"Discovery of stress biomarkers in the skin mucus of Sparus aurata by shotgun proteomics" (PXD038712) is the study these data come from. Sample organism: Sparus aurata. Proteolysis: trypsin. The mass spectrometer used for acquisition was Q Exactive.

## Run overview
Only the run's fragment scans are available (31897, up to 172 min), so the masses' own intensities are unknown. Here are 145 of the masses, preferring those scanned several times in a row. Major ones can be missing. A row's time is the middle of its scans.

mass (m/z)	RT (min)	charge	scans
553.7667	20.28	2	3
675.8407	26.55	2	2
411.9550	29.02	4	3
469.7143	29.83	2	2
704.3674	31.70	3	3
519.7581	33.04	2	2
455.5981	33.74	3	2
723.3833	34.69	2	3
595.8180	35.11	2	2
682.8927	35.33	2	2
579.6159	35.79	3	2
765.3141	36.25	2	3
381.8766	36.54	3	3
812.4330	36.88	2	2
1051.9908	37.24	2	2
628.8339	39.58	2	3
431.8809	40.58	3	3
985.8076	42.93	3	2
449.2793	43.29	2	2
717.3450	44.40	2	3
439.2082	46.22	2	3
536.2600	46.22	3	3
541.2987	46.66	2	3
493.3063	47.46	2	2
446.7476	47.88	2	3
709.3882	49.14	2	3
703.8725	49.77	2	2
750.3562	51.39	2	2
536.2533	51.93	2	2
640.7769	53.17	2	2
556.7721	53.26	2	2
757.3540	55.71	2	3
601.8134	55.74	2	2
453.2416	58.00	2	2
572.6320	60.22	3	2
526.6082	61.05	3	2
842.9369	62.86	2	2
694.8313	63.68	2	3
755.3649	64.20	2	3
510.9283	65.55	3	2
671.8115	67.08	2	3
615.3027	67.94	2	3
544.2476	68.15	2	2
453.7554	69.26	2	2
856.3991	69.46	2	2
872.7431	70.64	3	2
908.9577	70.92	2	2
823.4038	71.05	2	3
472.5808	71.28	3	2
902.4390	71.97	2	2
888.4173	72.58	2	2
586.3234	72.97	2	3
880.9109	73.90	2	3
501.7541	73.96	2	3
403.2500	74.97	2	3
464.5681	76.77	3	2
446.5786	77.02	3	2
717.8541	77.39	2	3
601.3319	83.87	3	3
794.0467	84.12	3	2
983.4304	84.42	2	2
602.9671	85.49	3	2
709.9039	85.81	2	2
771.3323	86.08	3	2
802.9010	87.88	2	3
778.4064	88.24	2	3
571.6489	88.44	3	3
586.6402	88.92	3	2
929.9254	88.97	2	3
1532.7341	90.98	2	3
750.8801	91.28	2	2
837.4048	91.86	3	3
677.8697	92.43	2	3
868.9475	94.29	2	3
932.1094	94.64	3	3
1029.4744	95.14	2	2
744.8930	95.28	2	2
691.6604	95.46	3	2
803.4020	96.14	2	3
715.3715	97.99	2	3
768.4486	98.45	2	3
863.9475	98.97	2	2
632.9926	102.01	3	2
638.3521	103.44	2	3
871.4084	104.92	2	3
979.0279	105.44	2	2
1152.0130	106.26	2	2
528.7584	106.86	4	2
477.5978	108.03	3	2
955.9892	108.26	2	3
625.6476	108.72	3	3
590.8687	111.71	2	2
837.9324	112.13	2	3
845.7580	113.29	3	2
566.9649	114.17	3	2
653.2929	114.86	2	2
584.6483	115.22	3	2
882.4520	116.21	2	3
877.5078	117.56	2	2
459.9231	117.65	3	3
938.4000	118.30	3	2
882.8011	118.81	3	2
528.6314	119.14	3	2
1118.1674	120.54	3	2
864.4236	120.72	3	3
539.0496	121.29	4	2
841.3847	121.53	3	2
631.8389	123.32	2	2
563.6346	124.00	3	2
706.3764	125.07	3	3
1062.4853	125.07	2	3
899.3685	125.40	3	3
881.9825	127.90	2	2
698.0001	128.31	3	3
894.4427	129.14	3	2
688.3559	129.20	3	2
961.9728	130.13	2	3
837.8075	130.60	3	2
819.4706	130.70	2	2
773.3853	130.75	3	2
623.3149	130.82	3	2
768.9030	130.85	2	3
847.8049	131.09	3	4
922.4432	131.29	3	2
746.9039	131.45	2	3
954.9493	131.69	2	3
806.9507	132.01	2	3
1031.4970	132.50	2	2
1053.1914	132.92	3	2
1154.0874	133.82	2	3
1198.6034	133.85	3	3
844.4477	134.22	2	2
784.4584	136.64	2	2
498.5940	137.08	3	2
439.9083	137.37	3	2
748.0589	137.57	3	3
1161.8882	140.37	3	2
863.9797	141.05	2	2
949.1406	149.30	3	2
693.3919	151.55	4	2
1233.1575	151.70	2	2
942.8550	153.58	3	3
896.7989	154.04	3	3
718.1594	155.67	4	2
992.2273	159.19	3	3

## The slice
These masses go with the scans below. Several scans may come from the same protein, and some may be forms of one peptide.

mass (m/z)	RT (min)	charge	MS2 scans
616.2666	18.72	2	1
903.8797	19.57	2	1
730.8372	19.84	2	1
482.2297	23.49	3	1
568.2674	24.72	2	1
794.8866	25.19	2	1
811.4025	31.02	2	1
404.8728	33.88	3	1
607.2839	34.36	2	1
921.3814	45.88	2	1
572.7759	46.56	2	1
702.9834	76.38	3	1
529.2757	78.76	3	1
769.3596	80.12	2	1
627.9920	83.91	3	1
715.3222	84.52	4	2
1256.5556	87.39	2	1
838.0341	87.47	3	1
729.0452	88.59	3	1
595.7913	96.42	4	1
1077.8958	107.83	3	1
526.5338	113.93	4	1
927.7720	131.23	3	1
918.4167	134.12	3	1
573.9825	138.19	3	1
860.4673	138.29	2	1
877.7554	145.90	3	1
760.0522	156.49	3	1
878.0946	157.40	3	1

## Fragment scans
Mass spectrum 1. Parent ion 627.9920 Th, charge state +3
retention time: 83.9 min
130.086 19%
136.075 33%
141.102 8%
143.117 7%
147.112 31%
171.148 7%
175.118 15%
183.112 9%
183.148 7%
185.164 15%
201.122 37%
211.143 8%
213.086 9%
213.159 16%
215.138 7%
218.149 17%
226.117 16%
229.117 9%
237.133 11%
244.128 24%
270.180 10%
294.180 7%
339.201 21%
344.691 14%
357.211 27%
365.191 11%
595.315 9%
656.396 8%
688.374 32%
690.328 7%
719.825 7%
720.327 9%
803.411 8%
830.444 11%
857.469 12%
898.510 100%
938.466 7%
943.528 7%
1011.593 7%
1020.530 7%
Candidates, best first: {"INHVFNHYSNPDLLAK": "fairly high"}
From: Tumor necrosis factor, alpha-induced protein 8-like 2b (TNFAIP8L2, A0A671VGQ1)
Marked peaks: 147.112 -> y1, 218.149 -> y2, 656.396 -> y6, 857.469 -> y8, 1020.530 -> y9, 365.191 -> b3, 719.825 -> b12 2+, 130.086 -> y1-NH3, 201.122 -> y2-NH3, 136.075 -> immonium Y, 720.327 -> b12 2+ isotope

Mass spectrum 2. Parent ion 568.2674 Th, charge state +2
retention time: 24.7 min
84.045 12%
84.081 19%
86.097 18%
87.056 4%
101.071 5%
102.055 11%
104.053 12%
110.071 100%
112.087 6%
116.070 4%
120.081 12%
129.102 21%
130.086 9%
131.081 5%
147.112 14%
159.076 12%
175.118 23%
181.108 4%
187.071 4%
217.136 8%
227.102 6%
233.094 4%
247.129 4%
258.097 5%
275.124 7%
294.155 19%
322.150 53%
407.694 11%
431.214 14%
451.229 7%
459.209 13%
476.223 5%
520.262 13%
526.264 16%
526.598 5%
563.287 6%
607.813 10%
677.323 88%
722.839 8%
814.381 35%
Candidates, best first: {"[Acetyl]-AAHHPEFER": "high"}
From: Gelsolin (GSN, A0A671YZN2)
Marked peaks: 175.118 -> y1, 451.229 -> y3, 677.323 -> y5, 814.381 -> y6, 407.694 -> y6 2+, 476.223 -> y7 2+, 322.150 -> b3, 459.209 -> b4, 294.155 -> a3, 431.214 -> a4, 227.102 -> int PE, 247.129 -> int HH-CO, 275.124 -> int HH, 84.045 -> immonium E-H2O, 102.055 -> immonium E, 110.071 -> immonium H, 112.087 -> immonium R-NH3, 120.081 -> immonium F

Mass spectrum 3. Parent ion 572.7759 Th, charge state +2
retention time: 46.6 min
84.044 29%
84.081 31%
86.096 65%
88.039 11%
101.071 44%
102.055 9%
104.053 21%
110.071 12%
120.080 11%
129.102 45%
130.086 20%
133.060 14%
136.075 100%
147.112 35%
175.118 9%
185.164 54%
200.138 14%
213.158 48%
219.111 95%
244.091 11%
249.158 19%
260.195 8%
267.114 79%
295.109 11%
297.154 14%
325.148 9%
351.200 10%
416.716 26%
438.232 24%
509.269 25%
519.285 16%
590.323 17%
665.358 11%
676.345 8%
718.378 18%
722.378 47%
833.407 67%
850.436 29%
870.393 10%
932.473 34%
Candidates, best first: {"YMQGGVASGFK": "high"}
From: Gelsolin (GSN, A0A671YZN2)
Marked peaks: 147.112 -> y1, 351.200 -> y3, 438.232 -> y4, 509.269 -> y5, 665.358 -> y7, 722.378 -> y8, 850.436 -> y9, 295.109 -> b2, 129.102 -> y1-H2O, 130.086 -> y1-NH3, 590.323 -> y6-H2O, 833.407 -> y9-NH3, 416.716 -> y9-H2O 2+, 267.114 -> a2, 84.044 -> immonium Q-NH3, 84.081 -> immonium K-NH3, 101.071 -> immonium Q, 104.053 -> immonium M, 120.080 -> immonium F, 136.075 -> immonium Y

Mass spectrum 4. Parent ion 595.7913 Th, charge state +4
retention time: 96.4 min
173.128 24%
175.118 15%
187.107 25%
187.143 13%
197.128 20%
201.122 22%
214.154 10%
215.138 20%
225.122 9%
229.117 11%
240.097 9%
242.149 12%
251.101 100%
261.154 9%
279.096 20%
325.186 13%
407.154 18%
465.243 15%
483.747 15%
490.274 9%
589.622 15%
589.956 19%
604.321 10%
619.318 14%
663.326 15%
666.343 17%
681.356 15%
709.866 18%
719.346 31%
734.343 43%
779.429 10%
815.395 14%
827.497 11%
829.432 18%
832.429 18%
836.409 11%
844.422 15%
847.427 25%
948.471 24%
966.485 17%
Candidates, best first: {"DYQLDVNNGPNALHGGLHGFNK": "fairly high"}
From: Aldose 1-epimerase (GALM, A0A671WL13)
Marked peaks: 261.154 -> y2, 465.243 -> y4, 829.432 -> y8, 966.485 -> y9, 483.747 -> y9 2+, 681.356 -> y13 2+, 709.866 -> y14 2+, 279.096 -> b2, 407.154 -> b3, 815.395 -> y16-NH3 2+, 251.101 -> a2, 201.122 -> int LD-CO, 214.154 -> int QL-CO, 229.117 -> int LD, 242.149 -> int QL

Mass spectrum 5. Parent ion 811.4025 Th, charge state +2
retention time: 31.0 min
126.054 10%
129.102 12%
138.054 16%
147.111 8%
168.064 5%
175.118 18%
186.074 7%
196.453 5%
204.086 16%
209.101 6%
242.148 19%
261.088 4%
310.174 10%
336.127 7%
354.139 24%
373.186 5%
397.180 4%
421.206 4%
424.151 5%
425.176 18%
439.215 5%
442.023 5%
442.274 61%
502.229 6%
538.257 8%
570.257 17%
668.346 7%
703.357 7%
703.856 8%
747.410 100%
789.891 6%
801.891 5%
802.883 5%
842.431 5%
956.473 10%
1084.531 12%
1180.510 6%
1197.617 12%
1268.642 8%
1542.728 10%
Candidates, best first: {"SEHALQNGEVDPAVR": "high"}
From: Aminoacyl tRNA synthetase complex interacting multifunctional protein 2 (AIMP2, A0A671XE01)
Marked peaks: 175.118 -> y1, 442.274 -> y4, 842.431 -> y8, 956.473 -> y9, 1084.531 -> y10, 1197.617 -> y11, 1268.642 -> y12, 703.357 -> y13 2+, 354.139 -> b3, 425.176 -> b4, 538.257 -> b5, 1180.510 -> b11, 336.127 -> b3-H2O, 397.180 -> a4, 802.883 -> precursor-NH3 2+, 703.856 -> y13 2+ isotope

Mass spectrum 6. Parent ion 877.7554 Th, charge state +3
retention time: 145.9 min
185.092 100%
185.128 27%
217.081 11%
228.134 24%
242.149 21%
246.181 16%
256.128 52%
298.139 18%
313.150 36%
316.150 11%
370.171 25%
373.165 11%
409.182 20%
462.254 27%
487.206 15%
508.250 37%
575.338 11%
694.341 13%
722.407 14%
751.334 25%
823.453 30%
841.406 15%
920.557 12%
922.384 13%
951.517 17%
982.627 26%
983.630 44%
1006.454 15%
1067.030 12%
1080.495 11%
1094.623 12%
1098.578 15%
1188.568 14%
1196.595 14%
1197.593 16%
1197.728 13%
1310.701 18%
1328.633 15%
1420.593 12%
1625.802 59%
Candidates, best first: unknown

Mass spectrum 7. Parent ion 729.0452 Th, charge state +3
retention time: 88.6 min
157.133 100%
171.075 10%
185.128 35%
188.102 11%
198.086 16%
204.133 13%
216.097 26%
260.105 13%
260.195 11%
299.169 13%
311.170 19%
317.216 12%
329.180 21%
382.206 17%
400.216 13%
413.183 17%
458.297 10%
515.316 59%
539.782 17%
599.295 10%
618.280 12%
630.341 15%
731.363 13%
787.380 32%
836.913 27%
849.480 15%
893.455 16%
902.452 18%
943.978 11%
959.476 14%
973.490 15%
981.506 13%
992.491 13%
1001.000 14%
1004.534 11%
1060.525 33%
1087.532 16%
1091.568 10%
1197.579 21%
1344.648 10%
Candidates, best first: {"AINTLVTQFHSASANN[Deamidated]GPTLK": "high"}
From: S100/CaBP-9k-type calcium binding subdomain domain-containing protein (s100v2, A0A671UBC5)
Marked peaks: 260.195 -> y2, 458.297 -> y4, 515.316 -> y5, 630.341 -> y6, 902.452 -> y9, 973.490 -> y10, 1060.525 -> y11, 1197.579 -> y12, 599.295 -> y12 2+, 1344.648 -> y13, 787.380 -> y15 2+, 836.913 -> y16 2+, 893.455 -> y17 2+, 943.978 -> y18 2+, 1001.000 -> y19 2+, 185.128 -> b2, 299.169 -> b3, 400.216 -> b4, 992.491 -> y19-NH3 2+, 382.206 -> b4-H2O, 157.133 -> a2, 188.102 -> int NT-CO, 198.086 -> int NT-H2O, 216.097 -> int NT, 311.170 -> int INT-H2O, 329.180 -> int INT

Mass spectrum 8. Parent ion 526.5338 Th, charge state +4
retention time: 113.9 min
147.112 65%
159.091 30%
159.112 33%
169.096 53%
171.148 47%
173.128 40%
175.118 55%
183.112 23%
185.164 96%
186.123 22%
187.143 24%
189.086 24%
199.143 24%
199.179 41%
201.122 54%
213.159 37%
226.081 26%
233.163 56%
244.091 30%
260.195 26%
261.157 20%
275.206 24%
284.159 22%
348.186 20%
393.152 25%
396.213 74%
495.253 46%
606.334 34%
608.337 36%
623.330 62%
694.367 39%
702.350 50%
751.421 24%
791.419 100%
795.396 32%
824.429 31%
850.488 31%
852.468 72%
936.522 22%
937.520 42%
Candidates, best first: {"VISTLSVGFDHMALDEIKK": "fairly high"}
From: Glyoxylate reductase/hydroxypyruvate reductase (GRHPR, A0A671WYR7)
Marked peaks: 147.112 -> y1, 275.206 -> y2, 702.350 -> y12 2+, 795.396 -> y14 2+, 213.159 -> b2, 185.164 -> a2

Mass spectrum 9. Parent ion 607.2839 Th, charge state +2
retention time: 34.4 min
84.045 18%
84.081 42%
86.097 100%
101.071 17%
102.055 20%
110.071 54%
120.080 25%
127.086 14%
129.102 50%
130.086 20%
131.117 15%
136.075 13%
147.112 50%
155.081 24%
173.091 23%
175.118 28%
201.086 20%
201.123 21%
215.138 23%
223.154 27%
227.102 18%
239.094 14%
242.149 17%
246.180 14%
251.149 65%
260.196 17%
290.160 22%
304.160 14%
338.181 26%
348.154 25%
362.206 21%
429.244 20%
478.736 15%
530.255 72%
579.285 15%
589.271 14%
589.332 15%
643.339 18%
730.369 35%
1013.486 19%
Candidates, best first: {"AEGPESLPEER": "fairly high"}
From: Nuclear autoantigenic sperm protein (NASP, A0A671UQ78)
Marked peaks: 175.118 -> y1, 304.160 -> y2, 530.255 -> y4, 643.339 -> y5, 730.369 -> y6, 478.736 -> y8 2+, 1013.486 -> y9, 201.086 -> b2, 173.091 -> a2, 84.045 -> immonium E-H2O, 86.097 -> immonium L/I, 102.055 -> immonium E

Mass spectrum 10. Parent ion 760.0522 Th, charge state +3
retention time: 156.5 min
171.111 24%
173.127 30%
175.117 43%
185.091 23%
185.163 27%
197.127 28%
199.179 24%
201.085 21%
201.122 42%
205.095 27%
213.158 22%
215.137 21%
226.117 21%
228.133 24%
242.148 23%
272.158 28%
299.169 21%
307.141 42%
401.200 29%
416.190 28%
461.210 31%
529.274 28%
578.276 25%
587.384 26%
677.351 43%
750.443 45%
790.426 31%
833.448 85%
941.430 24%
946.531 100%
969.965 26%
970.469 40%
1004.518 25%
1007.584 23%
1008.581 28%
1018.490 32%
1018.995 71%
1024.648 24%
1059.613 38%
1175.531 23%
Candidates, best first: {"AEFEVHEVYAVDVLVSTGEGK": "fairly high"}
From: Proliferation-associated 2G4, b (pa2g4b, A0A671VN43)
Marked peaks: 578.276 -> y6, 790.426 -> y8, 1004.518 -> y10, 201.085 -> b2, 941.430 -> b8, 1175.531 -> b10

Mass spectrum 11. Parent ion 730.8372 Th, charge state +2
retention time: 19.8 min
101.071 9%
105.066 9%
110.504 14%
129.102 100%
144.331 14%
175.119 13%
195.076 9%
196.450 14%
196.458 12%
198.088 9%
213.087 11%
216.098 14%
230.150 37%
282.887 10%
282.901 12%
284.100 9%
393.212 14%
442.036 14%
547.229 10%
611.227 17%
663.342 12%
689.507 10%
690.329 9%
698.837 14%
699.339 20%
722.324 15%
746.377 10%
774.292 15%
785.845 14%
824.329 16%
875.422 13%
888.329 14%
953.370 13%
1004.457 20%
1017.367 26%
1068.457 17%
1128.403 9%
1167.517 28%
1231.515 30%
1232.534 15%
Candidates, best first: {"TKYEEM[Oxidation]QTSATR": "fairly high"}
From: Cytoskeletal type II keratin 8 (A0A1S6JYS2)
Marked peaks: 175.119 -> y1, 663.342 -> y6, 1068.457 -> y9, 1231.515 -> y10, 230.150 -> b2, 393.212 -> b3, 746.377 -> y7-CH4SO, 875.422 -> y8-CH4SO, 1004.457 -> y9-CH4SO, 698.837 -> precursor-CH4SO 2+, 722.324 -> precursor-NH3 2+, 101.071 -> immonium Q, 699.339 -> precursor-CH4SO 2+ isotope

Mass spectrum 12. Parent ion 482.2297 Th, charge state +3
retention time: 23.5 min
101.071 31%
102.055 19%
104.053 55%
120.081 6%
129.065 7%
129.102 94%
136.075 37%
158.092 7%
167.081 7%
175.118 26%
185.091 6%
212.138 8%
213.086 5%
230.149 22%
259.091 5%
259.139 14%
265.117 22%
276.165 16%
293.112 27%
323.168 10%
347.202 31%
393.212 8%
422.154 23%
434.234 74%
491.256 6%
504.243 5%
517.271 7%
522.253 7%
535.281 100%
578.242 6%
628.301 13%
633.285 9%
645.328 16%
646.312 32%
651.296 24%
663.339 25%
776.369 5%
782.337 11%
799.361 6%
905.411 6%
Against scan 11, this peptide measures about 15.99 Da lighter. The peaks in common include that scan's b2, b3, y1 and y6.
Candidates, best first: {"TKYEEMQTSATR": "high"}
From: Cytoskeletal type II keratin 8 (A0A1S6JYS2)
Marked peaks: 175.118 -> y1, 276.165 -> y2, 347.202 -> y3, 434.234 -> y4, 535.281 -> y5, 663.339 -> y6, 230.149 -> b2, 393.212 -> b3, 522.253 -> b4, 651.296 -> b5, 782.337 -> b6, 158.092 -> y1-NH3, 259.139 -> y2-NH3, 517.271 -> y5-H2O, 645.328 -> y6-H2O, 646.312 -> y6-NH3, 323.168 -> y6-H2O 2+, 776.369 -> y7-H2O, 905.411 -> y8-H2O, 212.138 -> b2-H2O, 504.243 -> b4-H2O, 633.285 -> b5-H2O, 259.091 -> int EE, 265.117 -> int YE-CO, 293.112 -> int YE, 422.154 -> int YEE, 101.071 -> immonium Q, 102.055 -> immonium E, 104.053 -> immonium M, 136.075 -> immonium Y

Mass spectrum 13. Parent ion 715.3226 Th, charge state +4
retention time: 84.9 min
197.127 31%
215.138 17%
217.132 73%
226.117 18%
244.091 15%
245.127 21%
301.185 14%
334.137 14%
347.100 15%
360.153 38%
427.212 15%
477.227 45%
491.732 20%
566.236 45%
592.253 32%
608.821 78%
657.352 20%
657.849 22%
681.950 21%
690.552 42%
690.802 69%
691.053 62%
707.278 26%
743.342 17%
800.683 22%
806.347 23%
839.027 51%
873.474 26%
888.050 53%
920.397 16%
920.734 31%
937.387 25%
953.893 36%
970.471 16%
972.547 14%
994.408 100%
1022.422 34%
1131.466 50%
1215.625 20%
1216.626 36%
Candidates, best first: {"VPFDAATLHESSAMAAQHGMVDDGSGEK": "fairly high"}
From: Gelsolin (GSN, A0A671YZN2)
Marked peaks: 477.227 -> y5, 592.253 -> y6, 707.278 -> y7, 806.347 -> y8, 937.387 -> y9, 994.408 -> y10, 1131.466 -> y11, 566.236 -> y11 2+, 953.893 -> y19 2+, 1022.422 -> y20 2+, 681.950 -> y20 3+, 800.683 -> y24 3+, 839.027 -> y25 3+, 888.050 -> y26 3+, 920.397 -> y27 3+, 690.552 -> y27 4+, 197.127 -> b2, 215.138 -> int TL, 217.132 -> int PF-CO, 245.127 -> int PF, 334.137 -> int FDA, 360.153 -> int PFD, 690.802 -> y27 4+ isotope, 691.053 -> y27 4+ 2nd isotope, 920.734 -> y27 3+ isotope

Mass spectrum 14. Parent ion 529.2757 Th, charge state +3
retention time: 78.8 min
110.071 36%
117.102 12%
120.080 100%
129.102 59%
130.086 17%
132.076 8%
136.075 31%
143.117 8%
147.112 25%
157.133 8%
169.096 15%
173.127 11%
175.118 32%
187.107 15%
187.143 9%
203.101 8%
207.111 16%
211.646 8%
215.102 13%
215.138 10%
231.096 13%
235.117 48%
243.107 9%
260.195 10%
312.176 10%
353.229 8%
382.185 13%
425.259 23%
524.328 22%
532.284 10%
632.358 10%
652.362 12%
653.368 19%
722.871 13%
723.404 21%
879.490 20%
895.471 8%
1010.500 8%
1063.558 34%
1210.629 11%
Candidates, best first: {"FSTEELGVATEFKK": "fairly high"}
From: Tumor necrosis factor, alpha-induced protein 8-like 2b (TNFAIP8L2, A0A671VGQ1)
Marked peaks: 147.112 -> y1, 652.362 -> y5, 723.404 -> y6, 879.490 -> y8, 129.102 -> y1-H2O, 130.086 -> y1-NH3, 207.111 -> a2, 120.080 -> immonium F
Apparently also in the isolation window: VDNQTIPHFPANQEVLHR, 4+, precursor 529.52. Ions: 175.118 -> y1, 215.102 -> b2, 312.176 -> y2, 425.259 -> y3, 524.328 -> y4, 653.368 -> y5, 895.471 -> y7, 1063.558 -> y9, 1210.629 -> y10

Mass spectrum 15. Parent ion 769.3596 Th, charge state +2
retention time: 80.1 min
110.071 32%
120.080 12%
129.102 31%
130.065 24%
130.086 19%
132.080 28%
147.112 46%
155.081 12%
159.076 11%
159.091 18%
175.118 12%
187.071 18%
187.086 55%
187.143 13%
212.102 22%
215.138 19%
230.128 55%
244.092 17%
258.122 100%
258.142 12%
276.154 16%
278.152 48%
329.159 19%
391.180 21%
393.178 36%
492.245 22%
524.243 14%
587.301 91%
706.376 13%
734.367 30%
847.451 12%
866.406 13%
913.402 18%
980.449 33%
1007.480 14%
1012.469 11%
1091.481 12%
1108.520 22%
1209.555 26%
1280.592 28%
Candidates, best first: {"AWATQNC[Carbamidomethyl]TLVDMK": "high"}
From: PurE domain-containing protein (PAICS, A0A671TYT7)
Marked peaks: 147.112 -> y1, 278.152 -> y2, 393.178 -> y3, 492.245 -> y4, 706.376 -> y6, 866.406 -> y7, 980.449 -> y8, 1209.555 -> y10, 1280.592 -> y11, 258.122 -> b2, 329.159 -> b3, 129.102 -> y1-H2O, 130.086 -> y1-NH3, 1091.481 -> y9-NH3, 230.128 -> a2, 187.143 -> int TL-CO, 215.138 -> int TL, 159.091 -> immonium W

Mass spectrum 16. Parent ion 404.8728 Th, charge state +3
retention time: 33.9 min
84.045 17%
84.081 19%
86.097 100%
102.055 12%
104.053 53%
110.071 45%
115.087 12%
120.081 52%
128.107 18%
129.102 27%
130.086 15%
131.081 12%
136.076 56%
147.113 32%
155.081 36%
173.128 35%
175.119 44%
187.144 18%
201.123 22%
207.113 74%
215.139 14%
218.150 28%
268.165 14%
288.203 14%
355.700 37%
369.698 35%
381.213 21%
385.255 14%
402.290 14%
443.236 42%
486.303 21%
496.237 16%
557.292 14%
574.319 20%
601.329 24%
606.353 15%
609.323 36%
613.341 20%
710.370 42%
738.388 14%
Candidates, best first: {"METLHDTPIR": "high"}
From: NACHT domain-containing protein (A0A671WHH6)
Marked peaks: 175.119 -> y1, 288.203 -> y2, 385.255 -> y3, 486.303 -> y4, 601.329 -> y5, 738.388 -> y6, 369.698 -> y6 2+, 84.045 -> immonium E-H2O, 86.097 -> immonium L/I, 102.055 -> immonium E, 104.053 -> immonium M, 110.071 -> immonium H

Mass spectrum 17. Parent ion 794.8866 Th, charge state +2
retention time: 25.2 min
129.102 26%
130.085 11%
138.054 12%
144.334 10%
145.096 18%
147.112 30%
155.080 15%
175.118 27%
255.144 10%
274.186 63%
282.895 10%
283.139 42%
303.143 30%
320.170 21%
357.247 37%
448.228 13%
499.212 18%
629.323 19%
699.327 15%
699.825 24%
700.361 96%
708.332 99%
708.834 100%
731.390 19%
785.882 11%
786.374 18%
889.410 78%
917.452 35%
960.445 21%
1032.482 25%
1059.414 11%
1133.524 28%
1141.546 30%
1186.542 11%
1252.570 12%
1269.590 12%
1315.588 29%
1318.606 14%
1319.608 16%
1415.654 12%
Candidates, best first: {"YRQPTQDAPEEVR": "high"}
From: CWC15 spliceosome associated protein homolog (CWC15, A0A671VDC1)
Marked peaks: 175.118 -> y1, 274.186 -> y2, 629.323 -> y5, 700.361 -> y6, 1141.546 -> y10, 1269.590 -> y11, 320.170 -> b2, 448.228 -> b3, 889.410 -> b7, 960.445 -> b8, 1186.542 -> b10, 1315.588 -> b11, 1252.570 -> y11-NH3, 303.143 -> b2-NH3, 785.882 -> precursor-H2O 2+, 786.374 -> precursor-NH3 2+

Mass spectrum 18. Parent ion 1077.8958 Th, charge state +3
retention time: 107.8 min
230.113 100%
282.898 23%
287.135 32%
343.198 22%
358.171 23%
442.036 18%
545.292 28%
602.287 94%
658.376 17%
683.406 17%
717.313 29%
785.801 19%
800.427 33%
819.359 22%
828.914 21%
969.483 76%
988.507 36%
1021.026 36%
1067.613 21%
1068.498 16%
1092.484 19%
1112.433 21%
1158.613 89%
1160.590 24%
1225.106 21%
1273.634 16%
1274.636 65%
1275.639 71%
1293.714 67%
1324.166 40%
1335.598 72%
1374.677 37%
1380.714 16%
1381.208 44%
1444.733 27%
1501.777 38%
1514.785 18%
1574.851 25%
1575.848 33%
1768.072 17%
Candidates, best first: {"TQLQLVVERPEPPSPGQTN[Deamidated]GISTPEQLTGR with an M+1 precursor": "fairly high"}
From: PDZ and LIM domain protein 2 (PDLIM2, A0A671U7W3)
Marked peaks: 800.427 -> y7, 988.507 -> y9, 1158.613 -> y11, 1273.634 -> y12, 1374.677 -> y13, 828.914 -> y16 2+, 969.483 -> y19 2+, 1160.590 -> y22 2+, 1225.106 -> y23 2+, 1274.636 -> y24 2+, 1324.166 -> y25 2+, 1380.714 -> y26 2+, 1444.733 -> y27 2+, 230.113 -> b2, 343.198 -> b3, 683.406 -> b6, 1067.613 -> b9, 1293.714 -> b11, 1574.851 -> b14, 287.135 -> int GQT, 1381.208 -> y26 2+ isotope, 1575.848 -> b14 isotope

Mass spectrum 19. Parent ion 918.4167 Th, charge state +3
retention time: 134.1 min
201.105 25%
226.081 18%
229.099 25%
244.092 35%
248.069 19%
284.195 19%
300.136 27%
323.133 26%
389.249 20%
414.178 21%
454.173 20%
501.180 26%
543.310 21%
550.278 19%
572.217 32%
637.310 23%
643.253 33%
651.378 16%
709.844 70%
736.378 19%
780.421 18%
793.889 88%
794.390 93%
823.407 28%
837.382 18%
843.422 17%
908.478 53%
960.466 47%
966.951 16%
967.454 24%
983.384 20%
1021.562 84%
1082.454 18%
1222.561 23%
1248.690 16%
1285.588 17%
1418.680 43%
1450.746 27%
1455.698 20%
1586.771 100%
Candidates, best first: no confident match

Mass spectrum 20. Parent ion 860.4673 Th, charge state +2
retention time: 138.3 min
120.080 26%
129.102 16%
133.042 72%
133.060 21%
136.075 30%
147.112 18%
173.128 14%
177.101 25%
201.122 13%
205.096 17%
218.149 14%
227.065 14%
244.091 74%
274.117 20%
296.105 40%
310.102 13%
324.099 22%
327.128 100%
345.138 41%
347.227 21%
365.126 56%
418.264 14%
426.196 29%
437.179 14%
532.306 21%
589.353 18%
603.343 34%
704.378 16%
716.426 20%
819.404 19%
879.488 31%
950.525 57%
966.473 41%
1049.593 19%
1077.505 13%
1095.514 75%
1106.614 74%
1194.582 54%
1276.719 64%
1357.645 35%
Candidates, best first: {"DQTVGLGVAYIANSIAK": "high"}
From: Gelsolin (GSN, A0A671YZN2)
Marked peaks: 147.112 -> y1, 218.149 -> y2, 418.264 -> y4, 532.306 -> y5, 603.343 -> y6, 716.426 -> y7, 879.488 -> y8, 950.525 -> y9, 1049.593 -> y10, 1106.614 -> y11, 1276.719 -> y13, 244.091 -> b2, 345.138 -> b3, 129.102 -> y1-H2O, 201.122 -> y2-NH3, 227.065 -> b2-NH3, 327.128 -> b3-H2O, 426.196 -> b4-H2O, 136.075 -> immonium Y
Apparently also in the isolation window: GFC[Carbamidomethyl]YVEFDDLESLK, 2+, precursor 861.39. Ions: 205.096 -> b2, 347.227 -> y3, 365.126 -> b3, 589.353 -> y5, 704.378 -> y6, 819.404 -> y7, 966.473 -> y8, 1095.514 -> y9, 1194.582 -> y10, 1357.645 -> y11

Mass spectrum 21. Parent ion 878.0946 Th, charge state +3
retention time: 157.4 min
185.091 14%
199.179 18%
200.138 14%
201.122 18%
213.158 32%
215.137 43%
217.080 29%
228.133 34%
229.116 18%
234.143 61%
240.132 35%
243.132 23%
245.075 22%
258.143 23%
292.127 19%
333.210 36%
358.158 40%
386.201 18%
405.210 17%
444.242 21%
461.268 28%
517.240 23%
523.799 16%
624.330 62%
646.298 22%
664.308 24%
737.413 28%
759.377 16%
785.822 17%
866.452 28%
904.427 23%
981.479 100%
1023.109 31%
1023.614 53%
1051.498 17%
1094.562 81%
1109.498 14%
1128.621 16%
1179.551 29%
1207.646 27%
Candidates, best first: {"ASVQMFIDDTTSEILDELYQVSK": "high"}
From: Tumor necrosis factor, alpha-induced protein 8-like 2b (TNFAIP8L2, A0A671VGQ1)
Marked peaks: 234.143 -> y2, 333.210 -> y3, 461.268 -> y4, 624.330 -> y5, 737.413 -> y6, 866.452 -> y7, 981.479 -> y8, 1094.562 -> y9, 1207.646 -> y10, 258.143 -> b3, 386.201 -> b4, 517.240 -> b5, 664.308 -> b6, 444.242 -> y4-NH3, 1179.551 -> y20-NH3 2+, 240.132 -> b3-H2O, 646.298 -> b6-H2O, 759.377 -> b7-H2O, 200.138 -> int VQ-CO, 201.122 -> int ID-CO, 215.137 -> int EI-CO, 217.080 -> int DT, 228.133 -> int VQ, 229.116 -> int ID, 243.132 -> int EI, 245.075 -> int DE, 292.127 -> int YQ, 358.158 -> int LDE, 405.210 -> int LYQ

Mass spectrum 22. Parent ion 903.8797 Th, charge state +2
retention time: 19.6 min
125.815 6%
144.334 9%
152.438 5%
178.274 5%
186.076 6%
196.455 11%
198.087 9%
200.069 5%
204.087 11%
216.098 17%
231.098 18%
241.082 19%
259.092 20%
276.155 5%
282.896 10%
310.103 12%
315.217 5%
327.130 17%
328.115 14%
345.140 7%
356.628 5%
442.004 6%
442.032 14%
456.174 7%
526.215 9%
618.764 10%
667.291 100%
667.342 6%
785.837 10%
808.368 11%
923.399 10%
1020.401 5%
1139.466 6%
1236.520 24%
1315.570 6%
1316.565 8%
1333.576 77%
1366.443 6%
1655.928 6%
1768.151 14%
Candidates, best first: {"EESQPPTDDSTTNEEK": "fairly high"}
From: Ubiquitin-like protein ATG12 (ATG12, A0A671W7X3)
Marked peaks: 276.155 -> y2, 808.368 -> y7, 923.399 -> y8, 1139.466 -> y10, 1236.520 -> y11, 618.764 -> y11 2+, 1333.576 -> y12, 667.291 -> y12 2+, 259.092 -> b2, 1315.570 -> y12-H2O, 241.082 -> b2-H2O, 328.115 -> b3-H2O, 456.174 -> b4-H2O, 231.098 -> a2, 198.087 -> int SQ-H2O, 216.098 -> int SQ, 327.130 -> int ESQ-H2O, 345.140 -> int ESQ, 526.215 -> int PPTDD, 1316.565 -> y12-H2O isotope

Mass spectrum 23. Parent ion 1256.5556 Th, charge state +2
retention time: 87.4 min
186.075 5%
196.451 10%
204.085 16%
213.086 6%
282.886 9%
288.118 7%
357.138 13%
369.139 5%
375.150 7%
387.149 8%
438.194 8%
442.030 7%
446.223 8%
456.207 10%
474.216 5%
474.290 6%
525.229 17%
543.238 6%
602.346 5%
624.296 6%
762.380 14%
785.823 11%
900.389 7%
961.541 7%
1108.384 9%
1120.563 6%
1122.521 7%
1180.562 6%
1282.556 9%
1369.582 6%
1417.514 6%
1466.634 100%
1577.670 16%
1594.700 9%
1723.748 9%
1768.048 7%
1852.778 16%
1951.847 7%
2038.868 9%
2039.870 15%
Candidates, best first: {"TEGSVSVEEQPSC[Carbamidomethyl]C[Carbamidomethyl]SLC[Carbamidomethyl]QDVLK": "high"}
From: NACHT domain-containing protein (A0A671WHH6)
Marked peaks: 474.290 -> y4, 602.346 -> y5, 762.380 -> y6, 1122.521 -> y9, 1282.556 -> y10, 1369.582 -> y11, 1466.634 -> y12, 1594.700 -> y13, 1723.748 -> y14, 1852.778 -> y15, 1951.847 -> y16, 2038.868 -> y17, 288.118 -> b3, 375.150 -> b4, 474.216 -> b5, 1577.670 -> y13-NH3, 213.086 -> b2-H2O, 357.138 -> b4-H2O, 456.207 -> b5-H2O, 543.238 -> b6-H2O, 900.389 -> b9-H2O, 446.223 -> a5, 369.139 -> int EEQ-H2O, 387.149 -> int EEQ, 2039.870 -> y17 isotope

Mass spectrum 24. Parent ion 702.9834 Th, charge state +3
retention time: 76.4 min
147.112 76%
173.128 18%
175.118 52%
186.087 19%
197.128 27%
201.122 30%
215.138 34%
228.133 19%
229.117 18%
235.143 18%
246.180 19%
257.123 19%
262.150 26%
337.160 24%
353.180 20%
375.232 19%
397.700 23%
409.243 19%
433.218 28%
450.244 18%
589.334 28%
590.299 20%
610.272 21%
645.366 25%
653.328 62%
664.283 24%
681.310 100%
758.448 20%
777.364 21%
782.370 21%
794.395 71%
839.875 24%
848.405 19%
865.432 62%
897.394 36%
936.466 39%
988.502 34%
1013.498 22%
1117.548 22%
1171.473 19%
Candidates, best first: {"QAHLC[Carbamidomethyl]ALAANC[Carbamidomethyl]DEPM[Oxidation]YVK": "high"}
From: 40S ribosomal protein S12 (RPS12, A0A671VSQ1)
Marked peaks: 147.112 -> y1, 246.180 -> y2, 409.243 -> y3, 653.328 -> y5, 782.370 -> y6, 897.394 -> y7, 1171.473 -> y9, 337.160 -> b3, 450.244 -> b4, 610.272 -> b5, 681.310 -> b6, 794.395 -> b7, 397.700 -> b7 2+, 865.432 -> b8, 433.218 -> b8 2+, 936.466 -> b9, 589.334 -> y5-CH4SO, 664.283 -> b6-NH3, 777.364 -> b7-NH3, 848.405 -> b8-NH3, 186.087 -> int AN, 257.123 -> int AAN

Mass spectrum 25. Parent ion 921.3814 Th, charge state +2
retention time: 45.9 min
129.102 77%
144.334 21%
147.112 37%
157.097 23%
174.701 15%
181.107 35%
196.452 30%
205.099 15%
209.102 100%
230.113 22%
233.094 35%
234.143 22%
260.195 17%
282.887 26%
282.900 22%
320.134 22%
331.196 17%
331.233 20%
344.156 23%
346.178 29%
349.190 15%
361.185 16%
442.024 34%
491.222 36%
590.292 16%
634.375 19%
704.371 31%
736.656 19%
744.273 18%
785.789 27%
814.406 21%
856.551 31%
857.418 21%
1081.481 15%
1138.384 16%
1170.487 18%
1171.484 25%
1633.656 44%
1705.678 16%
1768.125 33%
Candidates, best first: {"HAEC[Carbamidomethyl]YTC[Carbamidomethyl]TDC[Carbamidomethyl]GLNLK": "fairly high"}
From: PDZ and LIM domain protein 2 (PDLIM2, A0A671U7W3)
Marked peaks: 147.112 -> y1, 260.195 -> y2, 704.371 -> y6, 1633.656 -> y13, 209.102 -> b2, 1138.384 -> b9, 129.102 -> y1-H2O, 320.134 -> b3-H2O, 744.273 -> b6-H2O, 181.107 -> a2

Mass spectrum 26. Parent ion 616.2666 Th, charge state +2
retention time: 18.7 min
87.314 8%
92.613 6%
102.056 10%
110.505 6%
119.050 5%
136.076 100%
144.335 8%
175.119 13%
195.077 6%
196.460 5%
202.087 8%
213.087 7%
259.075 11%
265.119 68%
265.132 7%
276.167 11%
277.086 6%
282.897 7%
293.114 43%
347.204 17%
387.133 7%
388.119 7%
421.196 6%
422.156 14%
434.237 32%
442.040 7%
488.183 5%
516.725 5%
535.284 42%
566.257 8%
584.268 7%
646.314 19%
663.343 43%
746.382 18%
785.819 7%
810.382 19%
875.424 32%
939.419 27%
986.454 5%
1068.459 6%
Against scan 11, this peptide measures about 229.14 Da lighter. Recurring here: that scan's y1, y6 and y9.
Candidates, best first: {"YEEM[Oxidation]QTSATR": "high"}
From: Cytoskeletal type II keratin 8 (A0A1S6JYS2)
Marked peaks: 175.119 -> y1, 276.167 -> y2, 347.204 -> y3, 434.237 -> y4, 535.284 -> y5, 663.343 -> y6, 810.382 -> y7, 939.419 -> y8, 1068.459 -> y9, 293.114 -> b2, 422.156 -> b3, 646.314 -> y6-NH3, 746.382 -> y7-CH4SO, 875.424 -> y8-CH4SO, 265.119 -> a2, 584.268 -> precursor-CH4SO 2+, 259.075 -> int EM[Oxidation]-H2O, 277.086 -> int EM[Oxidation], 102.056 -> immonium E, 136.076 -> immonium Y

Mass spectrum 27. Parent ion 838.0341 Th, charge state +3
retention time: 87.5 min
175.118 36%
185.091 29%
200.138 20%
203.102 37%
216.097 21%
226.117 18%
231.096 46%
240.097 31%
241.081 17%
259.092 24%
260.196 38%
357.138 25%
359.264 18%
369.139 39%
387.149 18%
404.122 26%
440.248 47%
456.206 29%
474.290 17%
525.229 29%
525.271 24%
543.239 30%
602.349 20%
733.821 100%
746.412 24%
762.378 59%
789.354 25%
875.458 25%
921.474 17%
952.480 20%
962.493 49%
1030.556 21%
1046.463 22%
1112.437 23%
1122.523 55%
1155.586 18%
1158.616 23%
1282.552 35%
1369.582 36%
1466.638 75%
The same neutral mass as scan 23, at another charge and at about the same time. The peaks in common include scan 23's y4, y5, y6, y9, y10, y11 and y12.
Candidates, best first: {"TEGSVSVEEQPSC[Carbamidomethyl]C[Carbamidomethyl]SLC[Carbamidomethyl]QDVLK": "high"}
From: NACHT domain-containing protein (A0A671WHH6)
Marked peaks: 260.196 -> y2, 359.264 -> y3, 474.290 -> y4, 602.349 -> y5, 762.378 -> y6, 875.458 -> y7, 962.493 -> y8, 1122.523 -> y9, 1282.552 -> y10, 1369.582 -> y11, 1466.638 -> y12, 733.821 -> y12 2+, 231.096 -> b2, 789.354 -> b8, 1046.463 -> b10, 357.138 -> b4-H2O, 456.206 -> b5-H2O, 543.239 -> b6-H2O, 203.102 -> a2, 185.091 -> int PS, 226.117 -> int QP, 241.081 -> int EE-H2O, 259.092 -> int EE, 369.139 -> int EEQ-H2O, 387.149 -> int EEQ, 404.122 -> int C[Carbamidomethyl]QD

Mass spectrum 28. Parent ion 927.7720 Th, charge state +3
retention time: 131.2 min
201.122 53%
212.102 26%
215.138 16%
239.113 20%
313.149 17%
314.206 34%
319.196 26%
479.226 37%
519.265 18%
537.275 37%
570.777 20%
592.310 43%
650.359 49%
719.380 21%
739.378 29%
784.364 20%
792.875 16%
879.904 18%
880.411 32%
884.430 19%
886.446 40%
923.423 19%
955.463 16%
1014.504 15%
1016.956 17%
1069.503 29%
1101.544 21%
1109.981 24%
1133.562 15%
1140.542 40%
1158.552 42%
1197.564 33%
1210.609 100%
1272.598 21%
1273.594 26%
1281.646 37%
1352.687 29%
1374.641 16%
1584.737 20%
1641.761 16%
Candidates, best first: unassigned

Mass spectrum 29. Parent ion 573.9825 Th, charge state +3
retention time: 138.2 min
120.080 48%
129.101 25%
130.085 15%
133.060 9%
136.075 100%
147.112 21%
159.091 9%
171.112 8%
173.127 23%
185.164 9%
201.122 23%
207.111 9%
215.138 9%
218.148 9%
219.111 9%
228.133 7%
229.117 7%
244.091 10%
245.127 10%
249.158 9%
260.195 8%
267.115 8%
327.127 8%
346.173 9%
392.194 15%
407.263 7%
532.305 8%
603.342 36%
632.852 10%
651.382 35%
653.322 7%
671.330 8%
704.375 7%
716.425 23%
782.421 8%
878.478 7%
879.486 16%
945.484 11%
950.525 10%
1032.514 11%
The same neutral mass as scan 20, at another charge and at about the same time. Shared peaks include that scan's b2, y1, y2, y5, y6, y7, y8 and y9.
Candidates, best first: {"DQTVGLGVAYIANSIAK": "high"}
From: Gelsolin (GSN, A0A671YZN2)
Marked peaks: 147.112 -> y1, 218.148 -> y2, 532.305 -> y5, 603.342 -> y6, 716.425 -> y7, 879.486 -> y8, 950.525 -> y9, 244.091 -> b2, 671.330 -> b7, 129.101 -> y1-H2O, 130.085 -> y1-NH3, 201.122 -> y2-NH3, 327.127 -> b3-H2O, 653.322 -> b7-H2O, 171.112 -> int GL, 228.133 -> int GLG, 136.075 -> immonium Y

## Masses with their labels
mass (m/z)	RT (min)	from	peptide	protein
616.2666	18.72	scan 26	YEEM[Oxidation]QTSATR	Cytoskeletal type II keratin 8 (A0A1S6JYS2)
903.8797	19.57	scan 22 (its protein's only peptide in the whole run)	EESQPPTDDSTTNEEK	ATG12 (rests on one peptide)
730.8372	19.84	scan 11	TKYEEM[Oxidation]QTSATR	Cytoskeletal type II keratin 8 (A0A1S6JYS2)
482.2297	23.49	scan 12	TKYEEMQTSATR	Cytoskeletal type II keratin 8 (A0A1S6JYS2)
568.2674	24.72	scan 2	[Acetyl]-AAHHPEFER	GSN
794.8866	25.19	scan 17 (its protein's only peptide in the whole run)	YRQPTQDAPEEVR	CWC15 (rests on one peptide)
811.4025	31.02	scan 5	SEHALQNGEVDPAVR	AIMP2
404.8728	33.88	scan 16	METLHDTPIR	NACHT domain-containing protein (A0A671WHH6)
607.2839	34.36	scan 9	AEGPESLPEER	NASP
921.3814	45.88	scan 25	HAEC[Carbamidomethyl]YTC[Carbamidomethyl]TDC[Carbamidomethyl]GLNLK	PDLIM2
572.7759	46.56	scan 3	YMQGGVASGFK	GSN
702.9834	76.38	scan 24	QAHLC[Carbamidomethyl]ALAANC[Carbamidomethyl]DEPM[Oxidation]YVK	RPS12
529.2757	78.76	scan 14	FSTEELGVATEFKK	TNFAIP8L2
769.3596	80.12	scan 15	AWATQNC[Carbamidomethyl]TLVDMK	PAICS
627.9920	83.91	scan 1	INHVFNHYSNPDLLAK	TNFAIP8L2
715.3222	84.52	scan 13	VPFDAATLHESSAMAAQHGMVDDGSGEK	GSN
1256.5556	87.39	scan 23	TEGSVSVEEQPSC[Carbamidomethyl]C[Carbamidomethyl]SLC[Carbamidomethyl]QDVLK	NACHT domain-containing protein (A0A671WHH6)
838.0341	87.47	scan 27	TEGSVSVEEQPSC[Carbamidomethyl]C[Carbamidomethyl]SLC[Carbamidomethyl]QDVLK	NACHT domain-containing protein (A0A671WHH6)
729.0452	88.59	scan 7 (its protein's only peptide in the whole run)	AINTLVTQFHSASANN[Deamidated]GPTLK	s100v2 (rests on one peptide)
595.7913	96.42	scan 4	DYQLDVNNGPNALHGGLHGFNK	GALM
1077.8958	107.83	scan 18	TQLQLVVERPEPPSPGQTN[Deamidated]GISTPEQLTGR with an M+1 precursor	PDLIM2
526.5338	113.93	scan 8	VISTLSVGFDHMALDEIKK	GRHPR
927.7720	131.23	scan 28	unknown	-
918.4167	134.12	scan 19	unknown	-
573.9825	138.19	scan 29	DQTVGLGVAYIANSIAK	GSN
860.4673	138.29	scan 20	DQTVGLGVAYIANSIAK	GSN
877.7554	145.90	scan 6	unknown	-
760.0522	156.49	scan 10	AEFEVHEVYAVDVLVSTGEGK	pa2g4b
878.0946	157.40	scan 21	ASVQMFIDDTTSEILDELYQVSK	TNFAIP8L2

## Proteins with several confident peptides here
- Scans 1, 14 and 21: 3 peptides of Tumor necrosis factor, alpha-induced protein 8-like 2b (TNFAIP8L2, A0A671VGQ1). These scans cover residues 70-92, 124-137 and 188-203 of its 231 residues.
- Scans 2, 3, 13, 20 and 29: 4 peptides of Gelsolin (GSN, A0A671YZN2). These scans cover residues 42-50, 156-166, 389-405 and 409-436 of its 770 residues.
- Scans 11, 12 and 26: 2 peptides of Cytoskeletal type II keratin 8 (A0A1S6JYS2). These scans cover residues 314-325 of its 540 residues.
- Scans 16, 23 and 27: 2 peptides of NACHT domain-containing protein (A0A671WHH6). These scans cover residues 93-114 and 241-250 of its 792 residues.
- Scans 18 and 25: 2 peptides of PDZ and LIM domain protein 2 (PDLIM2, A0A671U7W3). These scans cover residues 74-103 and 317-331 of its 366 residues.